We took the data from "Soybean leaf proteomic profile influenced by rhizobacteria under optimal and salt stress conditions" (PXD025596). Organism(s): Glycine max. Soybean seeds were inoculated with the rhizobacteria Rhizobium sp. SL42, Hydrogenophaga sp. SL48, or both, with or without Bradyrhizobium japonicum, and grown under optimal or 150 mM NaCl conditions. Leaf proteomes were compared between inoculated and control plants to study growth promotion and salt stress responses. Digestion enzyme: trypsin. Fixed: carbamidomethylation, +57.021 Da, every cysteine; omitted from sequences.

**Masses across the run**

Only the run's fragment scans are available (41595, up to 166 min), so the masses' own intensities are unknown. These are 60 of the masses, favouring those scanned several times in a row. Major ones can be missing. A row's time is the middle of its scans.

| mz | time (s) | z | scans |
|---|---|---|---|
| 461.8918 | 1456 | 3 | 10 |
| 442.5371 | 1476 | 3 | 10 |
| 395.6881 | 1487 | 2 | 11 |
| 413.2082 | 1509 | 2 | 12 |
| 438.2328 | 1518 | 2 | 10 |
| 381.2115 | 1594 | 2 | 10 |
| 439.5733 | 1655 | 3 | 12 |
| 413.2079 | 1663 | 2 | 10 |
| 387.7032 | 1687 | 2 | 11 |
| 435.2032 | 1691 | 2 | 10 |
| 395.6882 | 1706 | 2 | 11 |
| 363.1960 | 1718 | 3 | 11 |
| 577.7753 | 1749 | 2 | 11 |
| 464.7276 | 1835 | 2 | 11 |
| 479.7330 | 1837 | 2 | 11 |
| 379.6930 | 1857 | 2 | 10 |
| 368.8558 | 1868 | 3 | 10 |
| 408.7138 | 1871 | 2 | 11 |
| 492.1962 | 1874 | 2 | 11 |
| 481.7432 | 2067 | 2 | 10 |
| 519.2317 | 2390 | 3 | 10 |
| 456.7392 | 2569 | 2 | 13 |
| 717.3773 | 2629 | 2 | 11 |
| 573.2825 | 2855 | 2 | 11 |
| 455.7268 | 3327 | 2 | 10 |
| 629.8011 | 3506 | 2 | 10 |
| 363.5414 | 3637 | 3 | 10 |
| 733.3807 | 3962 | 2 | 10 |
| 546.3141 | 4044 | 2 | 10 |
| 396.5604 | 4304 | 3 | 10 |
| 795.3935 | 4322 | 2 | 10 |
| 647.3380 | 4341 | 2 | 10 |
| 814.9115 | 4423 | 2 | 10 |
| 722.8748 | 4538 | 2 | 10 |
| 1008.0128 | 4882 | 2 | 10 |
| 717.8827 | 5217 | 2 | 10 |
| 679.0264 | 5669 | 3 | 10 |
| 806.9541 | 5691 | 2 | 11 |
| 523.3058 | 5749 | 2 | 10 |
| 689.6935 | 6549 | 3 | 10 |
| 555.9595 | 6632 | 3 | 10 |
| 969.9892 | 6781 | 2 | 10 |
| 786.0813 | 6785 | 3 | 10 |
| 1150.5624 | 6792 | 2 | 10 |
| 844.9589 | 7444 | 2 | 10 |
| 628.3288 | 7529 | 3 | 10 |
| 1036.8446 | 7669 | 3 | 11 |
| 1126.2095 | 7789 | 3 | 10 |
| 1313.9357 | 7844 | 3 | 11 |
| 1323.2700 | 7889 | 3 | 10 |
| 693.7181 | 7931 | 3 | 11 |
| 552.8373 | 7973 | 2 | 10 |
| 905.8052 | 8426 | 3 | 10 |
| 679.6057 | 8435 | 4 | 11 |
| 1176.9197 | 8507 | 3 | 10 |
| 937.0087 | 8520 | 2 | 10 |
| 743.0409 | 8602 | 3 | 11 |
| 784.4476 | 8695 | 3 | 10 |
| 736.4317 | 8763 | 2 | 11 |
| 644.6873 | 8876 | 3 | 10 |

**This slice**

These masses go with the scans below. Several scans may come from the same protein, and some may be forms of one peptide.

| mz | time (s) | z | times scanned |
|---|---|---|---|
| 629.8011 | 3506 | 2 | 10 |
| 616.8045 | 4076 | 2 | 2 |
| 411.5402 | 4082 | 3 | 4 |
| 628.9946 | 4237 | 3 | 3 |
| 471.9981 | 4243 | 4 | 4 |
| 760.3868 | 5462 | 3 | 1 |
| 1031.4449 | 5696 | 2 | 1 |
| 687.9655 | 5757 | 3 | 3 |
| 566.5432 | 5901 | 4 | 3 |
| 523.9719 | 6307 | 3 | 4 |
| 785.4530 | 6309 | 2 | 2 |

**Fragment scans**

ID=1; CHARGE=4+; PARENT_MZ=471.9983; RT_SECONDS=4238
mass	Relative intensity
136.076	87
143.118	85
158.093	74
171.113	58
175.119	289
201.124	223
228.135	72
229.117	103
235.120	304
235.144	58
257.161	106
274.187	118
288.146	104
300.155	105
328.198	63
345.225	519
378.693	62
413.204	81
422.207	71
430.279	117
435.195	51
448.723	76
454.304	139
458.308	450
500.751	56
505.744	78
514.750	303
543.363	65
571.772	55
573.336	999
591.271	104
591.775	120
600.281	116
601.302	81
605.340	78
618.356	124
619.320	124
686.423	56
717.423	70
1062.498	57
First choice: HPAELAHSANNGLDIAVR
Estimated confidence: 0.99
From: a variant or close relative of L-ascorbate peroxidase (apx2, Q76LA6)
Assignments:
143.118 → internal GL-CO
158.093 → y1-NH3
171.113 → internal GL
175.119 → y1
201.124 → internal LD-CO
229.117 → internal LD
235.120 → b2
257.161 → y2-NH3
274.187 → y2
288.146 → b3-H2O
300.155 → internal DIA
328.198 → y3-NH3
345.225 → y3
378.693 → b7^2
413.204 → b8-H2O^2
422.207 → b8^2
435.195 → b4
448.723 → b9-H2O^2
458.308 → y4
505.744 → b10-H2O^2
514.750 → b10^2
571.772 → b11^2
573.336 → y5
591.271 → b12-H2O^2
591.775 → b12-NH3^2
600.281 → b12^2
619.320 → b6
686.423 → y6

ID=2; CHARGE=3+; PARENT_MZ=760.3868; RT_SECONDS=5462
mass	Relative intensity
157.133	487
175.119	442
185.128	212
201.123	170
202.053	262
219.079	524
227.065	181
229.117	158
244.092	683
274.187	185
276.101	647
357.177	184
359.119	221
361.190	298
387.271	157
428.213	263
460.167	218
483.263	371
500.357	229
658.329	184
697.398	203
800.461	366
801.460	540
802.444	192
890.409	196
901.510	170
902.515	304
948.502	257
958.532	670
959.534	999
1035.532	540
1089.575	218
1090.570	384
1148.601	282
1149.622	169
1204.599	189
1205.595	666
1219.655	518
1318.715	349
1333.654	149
First choice: AM[Oxidation]GLTDQDIVALSGGHTIGAAHK
Estimated confidence: 0.90
From: a variant or close relative of L-ascorbate peroxidase (apx2, Q76LA6)
Assignments:
219.079 → b2
276.101 → b3
357.177 → internal QDI
359.119 → internal DQD
460.167 → internal TDQD
483.263 → y5
697.398 → y7
948.502 → y10
1035.532 → y11
1148.601 → y12
1219.655 → y13
1318.715 → y14
Likely interfering peptide: ALQDMGTGQDLLVR, charge 2, m/z 758.89; its peaks: y1 175.119, b2 185.128, y2 274.187, y3 387.271, b4 428.213, y4 500.357, y7 800.461, y8 901.510, y9 958.532, y10 1089.575, y11 1204.599

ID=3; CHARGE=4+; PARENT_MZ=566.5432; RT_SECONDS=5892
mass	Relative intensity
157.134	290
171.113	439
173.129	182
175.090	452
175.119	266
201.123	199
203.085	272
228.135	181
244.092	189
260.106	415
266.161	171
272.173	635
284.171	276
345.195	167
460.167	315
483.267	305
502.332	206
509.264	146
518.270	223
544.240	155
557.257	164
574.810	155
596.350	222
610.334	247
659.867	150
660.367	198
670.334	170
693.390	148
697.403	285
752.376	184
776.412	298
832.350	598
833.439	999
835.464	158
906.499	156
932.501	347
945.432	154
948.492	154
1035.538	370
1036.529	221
Compared with scan 2, the neutral mass is about 15.99 Da lighter. Shared peaks include that scan's y5, y7, y10 and y11. Shifted by that mass: that scan's b2 to 203.085, b3 to 260.106.
First choice: AMGLTDQDIVALSGGHTIGAAHK
Estimated confidence: 0.99
From: a variant or close relative of L-ascorbate peroxidase (apx2, Q76LA6)
Assignments:
171.113 → internal GL
173.129 → internal LS-CO
175.090 → a2
201.123 → internal LS
203.085 → b2
244.092 → internal DQ
260.106 → b3
266.161 → y2-H2O
284.171 → y2
460.167 → internal TDQD
483.267 → y5
509.264 → y11-H2O^2
518.270 → y11^2
574.810 → y12^2
596.350 → y6
610.334 → y13^2
659.867 → y14^2
660.367 → y14^2 iso1
697.403 → y7
832.350 → b8
945.432 → b9
948.492 → y10
1035.538 → y11

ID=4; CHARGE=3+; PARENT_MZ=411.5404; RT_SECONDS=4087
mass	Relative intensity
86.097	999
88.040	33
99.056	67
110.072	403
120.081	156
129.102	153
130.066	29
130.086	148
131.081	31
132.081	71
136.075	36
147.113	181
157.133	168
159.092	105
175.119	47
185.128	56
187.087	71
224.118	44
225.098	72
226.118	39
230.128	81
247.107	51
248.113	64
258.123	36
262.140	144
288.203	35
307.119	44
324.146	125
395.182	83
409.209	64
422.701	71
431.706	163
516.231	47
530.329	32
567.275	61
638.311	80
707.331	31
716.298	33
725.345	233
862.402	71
First choice: LAWHSAGTFDK
Estimated confidence: 0.99
From: a variant or close relative of L-ascorbate peroxidase (apx2, Q76LA6)
Assignments:
86.097 → immonium L/I
88.040 → immonium D
110.072 → immonium H
120.081 → immonium F
129.102 → y1-H2O
130.086 → y1-NH3
147.113 → y1
157.133 → a2
159.092 → immonium W
185.128 → b2
225.098 → internal HS
230.128 → internal AW-CO
258.123 → internal AW
262.140 → y2
324.146 → internal WH
395.182 → internal AWH
409.209 → y3
422.701 → y8-H2O^2
431.706 → y8^2
516.231 → y9-NH3^2
567.275 → y5
638.311 → y6
707.331 → y7-H2O
725.345 → y7
862.402 → y8

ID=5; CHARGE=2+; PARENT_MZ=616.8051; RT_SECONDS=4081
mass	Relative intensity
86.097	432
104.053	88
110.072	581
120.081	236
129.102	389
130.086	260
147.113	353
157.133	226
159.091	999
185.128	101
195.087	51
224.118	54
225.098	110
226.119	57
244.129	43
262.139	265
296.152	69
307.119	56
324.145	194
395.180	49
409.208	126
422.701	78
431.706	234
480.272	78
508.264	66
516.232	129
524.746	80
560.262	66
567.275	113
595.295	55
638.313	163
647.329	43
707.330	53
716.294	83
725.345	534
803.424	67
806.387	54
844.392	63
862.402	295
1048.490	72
The same neutral mass as scan 4, at another charge and at about the same time. Recurring here: scan 4's y1, y2, y3, y5, y6, y7, y8 and y8^2.
First choice: LAWHSAGTFDK
Estimated confidence: 0.99
From: a variant or close relative of L-ascorbate peroxidase (apx2, Q76LA6)
Assignments:
86.097 → immonium L/I
110.072 → immonium H
120.081 → immonium F
129.102 → y1-H2O
130.086 → y1-NH3
147.113 → y1
157.133 → a2
159.091 → immonium W
185.128 → b2
225.098 → internal HS
244.129 → y2-H2O
262.139 → y2
296.152 → internal WH-CO
324.145 → internal WH
395.180 → internal AWH
409.208 → y3
422.701 → y8-H2O^2
431.706 → y8^2
480.272 → a4
508.264 → b4
516.232 → y9-NH3^2
524.746 → y9^2
560.262 → y10^2
567.275 → y5
595.295 → b5
638.313 → y6
707.330 → y7-H2O
725.345 → y7
806.387 → b8-H2O
844.392 → y8-H2O
862.402 → y8
1048.490 → y9

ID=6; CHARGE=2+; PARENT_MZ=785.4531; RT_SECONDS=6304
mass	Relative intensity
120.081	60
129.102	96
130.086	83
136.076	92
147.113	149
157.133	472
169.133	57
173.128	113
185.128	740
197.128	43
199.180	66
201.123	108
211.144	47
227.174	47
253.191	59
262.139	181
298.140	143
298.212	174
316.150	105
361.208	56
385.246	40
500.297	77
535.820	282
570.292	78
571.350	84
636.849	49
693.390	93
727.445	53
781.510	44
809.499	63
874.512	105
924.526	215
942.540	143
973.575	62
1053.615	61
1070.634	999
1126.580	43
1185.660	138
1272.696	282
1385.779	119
First choice: ALLSDPVFRPLVDK
Estimated confidence: 0.99
From: a variant or close relative of L-ascorbate peroxidase (apx2, Q76LA6)
Assignments:
120.081 → immonium F
129.102 → y1-H2O
130.086 → y1-NH3
147.113 → y1
157.133 → a2
169.133 → internal PV-CO
173.128 → internal LS-CO
185.128 → b2
197.128 → internal PV
199.180 → internal LL-CO
201.123 → internal LS
211.144 → internal PL
227.174 → internal LL
262.139 → y2
298.140 → internal LSD-H2O
298.212 → b3
316.150 → internal LSD
361.208 → y3
385.246 → b4
500.297 → internal PVFR
535.820 → y9^2
636.849 → y11^2
693.390 → y12^2
727.445 → y6
874.512 → y7
973.575 → y8
1053.615 → y9-NH3
1070.634 → y9
1185.660 → y10
1272.696 → y11
1385.779 → y12

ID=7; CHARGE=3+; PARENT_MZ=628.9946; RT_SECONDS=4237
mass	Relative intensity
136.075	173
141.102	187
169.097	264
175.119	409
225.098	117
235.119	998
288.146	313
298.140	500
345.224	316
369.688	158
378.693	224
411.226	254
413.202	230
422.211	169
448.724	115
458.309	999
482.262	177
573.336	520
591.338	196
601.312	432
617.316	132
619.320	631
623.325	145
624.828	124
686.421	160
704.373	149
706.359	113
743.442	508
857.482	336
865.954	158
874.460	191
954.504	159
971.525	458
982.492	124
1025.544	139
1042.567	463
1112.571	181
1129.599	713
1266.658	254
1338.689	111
Same neutral mass as scan 1, at another charge and at about the same time. Shared peaks include that scan's b6, b7^2, b8^2, y1, y3, y4, y5 and y6.
First choice: HPAELAHSANNGLDIAVR
Estimated confidence: 0.99
From: a variant or close relative of L-ascorbate peroxidase (apx2, Q76LA6)
Assignments:
141.102 → internal PA-CO
169.097 → internal PA
175.119 → y1
225.098 → internal HS
235.119 → b2
288.146 → b3-H2O
298.140 → internal PAE
345.224 → y3
369.688 → b7-H2O^2
378.693 → b7^2
411.226 → internal PAEL
413.202 → b8-H2O^2
422.211 → b8^2
448.724 → b9-H2O^2
458.309 → y4
482.262 → internal PAELA
573.336 → y5
601.312 → b6-H2O
619.320 → b6
623.325 → parent-NH3^3
624.828 → y12-H2O^2
686.421 → y6
743.442 → y7
857.482 → y8
865.954 → y17-NH3^2
874.460 → y17^2
954.504 → y9-NH3
971.525 → y9
1025.544 → y10-NH3
1042.567 → y10
1112.571 → y11-NH3
1129.599 → y11
1266.658 → y12

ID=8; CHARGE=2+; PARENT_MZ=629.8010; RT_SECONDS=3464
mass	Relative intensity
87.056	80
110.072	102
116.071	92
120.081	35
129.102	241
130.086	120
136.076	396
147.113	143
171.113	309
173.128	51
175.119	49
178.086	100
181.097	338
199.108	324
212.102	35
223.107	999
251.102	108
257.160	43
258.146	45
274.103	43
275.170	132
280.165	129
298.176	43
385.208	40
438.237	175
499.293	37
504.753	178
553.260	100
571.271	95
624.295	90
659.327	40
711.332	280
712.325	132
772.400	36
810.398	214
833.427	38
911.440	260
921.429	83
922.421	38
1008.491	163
First choice: SYPTVSADYQK
Estimated confidence: 0.99
From: L-ascorbate peroxidase (apx2, Q76LA6)
Assignments:
129.102 → y1-H2O
130.086 → y1-NH3
136.076 → immonium Y
147.113 → y1
171.113 → internal PT-CO
181.097 → internal PT-H2O
199.108 → internal PT
223.107 → a2
251.102 → b2
257.160 → y2-H2O
258.146 → y2-NH3
274.103 → internal SAD
275.170 → y2
280.165 → internal PTV-H2O
298.176 → internal PTV
385.208 → internal PTVS
438.237 → y3
504.753 → y9^2
553.260 → y4
571.271 → internal PTVSAD
624.295 → y5
711.332 → y6
810.398 → y7
911.440 → y8
1008.491 → y9

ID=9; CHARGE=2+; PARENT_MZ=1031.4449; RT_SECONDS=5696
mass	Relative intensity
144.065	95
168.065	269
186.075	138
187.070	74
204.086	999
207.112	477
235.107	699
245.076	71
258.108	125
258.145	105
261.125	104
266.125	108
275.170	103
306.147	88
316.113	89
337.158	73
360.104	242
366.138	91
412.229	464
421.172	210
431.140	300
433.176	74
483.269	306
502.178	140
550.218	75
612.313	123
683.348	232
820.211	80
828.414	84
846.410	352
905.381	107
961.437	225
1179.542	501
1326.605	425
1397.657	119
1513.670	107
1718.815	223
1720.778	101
First choice: YAADEDAFFADYAEAHQK
Estimated confidence: 0.99
From: a variant or close relative of L-ascorbate peroxidase (apx2, Q76LA6)
Assignments:
187.070 → internal AD
207.112 → a2
235.107 → b2
245.076 → internal DE
258.108 → internal AAD
258.145 → y2-NH3
266.125 → internal HQ
275.170 → y2
306.147 → b3
316.113 → internal ADE
360.104 → internal DED
412.229 → y3
421.172 → b4
431.140 → internal ADED
483.269 → y4
550.218 → b5
612.313 → y5
683.348 → y6
828.414 → y7-H2O
846.410 → y7
905.381 → y16-H2O^2
961.437 → y8
1179.542 → y10
1326.605 → y11
1397.657 → y12

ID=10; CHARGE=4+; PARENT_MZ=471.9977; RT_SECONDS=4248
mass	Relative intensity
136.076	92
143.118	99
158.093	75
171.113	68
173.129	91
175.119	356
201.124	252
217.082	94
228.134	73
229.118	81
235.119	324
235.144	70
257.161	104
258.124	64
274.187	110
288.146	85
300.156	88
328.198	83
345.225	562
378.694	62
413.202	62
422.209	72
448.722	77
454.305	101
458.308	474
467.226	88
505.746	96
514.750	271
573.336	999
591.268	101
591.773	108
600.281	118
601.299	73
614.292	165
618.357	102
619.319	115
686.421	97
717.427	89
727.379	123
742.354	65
The same neutral mass as scan 7, in a different charge state and at about the same time. The peaks in common include scan 7's b6, b7^2, b8^2, y1, y3, y4, y5 and y6.
First choice: HPAELAHSANNGLDIAVR
Estimated confidence: 0.99
From: a variant or close relative of L-ascorbate peroxidase (apx2, Q76LA6)
Assignments:
143.118 → internal GL-CO
158.093 → y1-NH3
171.113 → internal GL
175.119 → y1
201.124 → internal LD-CO
229.118 → internal LD
235.119 → b2
257.161 → y2-NH3
274.187 → y2
288.146 → b3-H2O
300.156 → internal DIA
328.198 → y3-NH3
345.225 → y3
378.694 → b7^2
413.202 → b8-H2O^2
422.209 → b8^2
448.722 → b9-H2O^2
458.308 → y4
505.746 → b10-H2O^2
514.750 → b10^2
573.336 → y5
591.773 → b12-NH3^2
600.281 → b12^2
619.319 → b6
686.421 → y6

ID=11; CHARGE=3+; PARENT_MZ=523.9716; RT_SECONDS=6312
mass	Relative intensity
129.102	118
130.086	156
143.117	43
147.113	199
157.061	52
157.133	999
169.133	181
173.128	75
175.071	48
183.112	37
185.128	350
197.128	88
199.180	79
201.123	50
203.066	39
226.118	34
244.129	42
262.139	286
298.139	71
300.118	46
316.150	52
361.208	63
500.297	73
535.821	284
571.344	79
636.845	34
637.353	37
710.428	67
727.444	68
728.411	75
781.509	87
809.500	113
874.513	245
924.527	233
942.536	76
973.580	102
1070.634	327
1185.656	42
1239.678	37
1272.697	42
Same neutral mass as scan 6, at another charge and at about the same time. Recurring here: that scan's y6, y7, y8, y9, y9^2, y10, y11 and y11^2.
First choice: ALLSDPVFRPLVDK
Estimated confidence: 0.99
From: a variant or close relative of L-ascorbate peroxidase (apx2, Q76LA6)
Assignments:
129.102 → y1-H2O
130.086 → y1-NH3
147.113 → y1
157.133 → a2
169.133 → internal PV-CO
173.128 → internal LS-CO
175.071 → internal SD-CO
183.112 → internal LS-H2O
185.128 → b2
197.128 → internal PV
201.123 → internal LS
203.066 → internal SD
244.129 → y2-H2O
262.139 → y2
298.139 → internal LSD-H2O
300.118 → internal SDP
316.150 → internal LSD
361.208 → y3
500.297 → internal PVFR
535.821 → y9^2
571.344 → y5
636.845 → y11^2
637.353 → y11^2 iso1
710.428 → internal PVFRPL
727.444 → y6
874.513 → y7
973.580 → y8
1070.634 → y9
1185.656 → y10
1272.697 → y11

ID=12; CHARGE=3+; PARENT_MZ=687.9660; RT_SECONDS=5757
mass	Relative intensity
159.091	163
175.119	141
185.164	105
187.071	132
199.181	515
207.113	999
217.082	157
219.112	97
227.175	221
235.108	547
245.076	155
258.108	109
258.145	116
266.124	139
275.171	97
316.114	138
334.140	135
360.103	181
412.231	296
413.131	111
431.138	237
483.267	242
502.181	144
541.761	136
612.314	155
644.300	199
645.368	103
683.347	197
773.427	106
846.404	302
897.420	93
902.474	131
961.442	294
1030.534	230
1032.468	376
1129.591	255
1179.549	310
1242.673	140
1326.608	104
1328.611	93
The same neutral mass as scan 9, in a different charge state. The peaks in common include scan 9's y3, y4, y5, y6, y7, y8, y10 and y11.
First choice: YAADEDAFFADYAEAHQK
Estimated confidence: 0.99
From: a variant or close relative of L-ascorbate peroxidase (apx2, Q76LA6)
Assignments:
187.071 → internal AD
207.113 → a2
217.082 → internal DE-CO
219.112 → internal AF
235.108 → b2
245.076 → internal DE
258.108 → internal AAD
258.145 → y2-NH3
266.124 → internal HQ
275.171 → y2
316.114 → internal ADE
334.140 → internal DAF
360.103 → internal DED
412.231 → y3
431.138 → internal ADED
483.267 → y4
612.314 → y5
683.347 → y6
846.404 → y7
961.442 → y8
1032.468 → y9
1179.549 → y10
1326.608 → y11
Likely interfering peptide: LLEYGNMLVQEQENVKR, charge 3, m/z 688.36; its peaks: y1 175.119, b2 227.175, y5 645.368, y6 773.427, y7 902.474, y8 1030.534, y9 1129.591, y10 1242.673

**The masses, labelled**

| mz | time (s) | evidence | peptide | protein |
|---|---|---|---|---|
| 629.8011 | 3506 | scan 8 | SYPTVSADYQK | apx2 |
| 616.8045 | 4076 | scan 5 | LAWHSAGTFDK | a variant or close relative of apx2 |
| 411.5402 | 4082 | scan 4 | LAWHSAGTFDK | a variant or close relative of apx2 |
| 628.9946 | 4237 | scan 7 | HPAELAHSANNGLDIAVR | a variant or close relative of apx2 |
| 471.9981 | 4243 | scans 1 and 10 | HPAELAHSANNGLDIAVR | a variant or close relative of apx2 |
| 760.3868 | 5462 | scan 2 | AM[Oxidation]GLTDQDIVALSGGHTIGAAHK | a variant or close relative of apx2 |
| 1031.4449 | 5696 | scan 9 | YAADEDAFFADYAEAHQK | a variant or close relative of apx2 |
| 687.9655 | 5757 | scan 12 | YAADEDAFFADYAEAHQK | a variant or close relative of apx2 |
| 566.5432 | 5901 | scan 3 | AMGLTDQDIVALSGGHTIGAAHK | a variant or close relative of apx2 |
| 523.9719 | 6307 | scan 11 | ALLSDPVFRPLVDK | a variant or close relative of apx2 |
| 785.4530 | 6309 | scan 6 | ALLSDPVFRPLVDK | a variant or close relative of apx2 |

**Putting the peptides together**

- Scans 1, 2, 3, 4, 5, 6, 7, 8, 9, 10, 11 and 12: 6 peptides of L-ascorbate peroxidase (apx2, Q76LA6) or of its close relatives.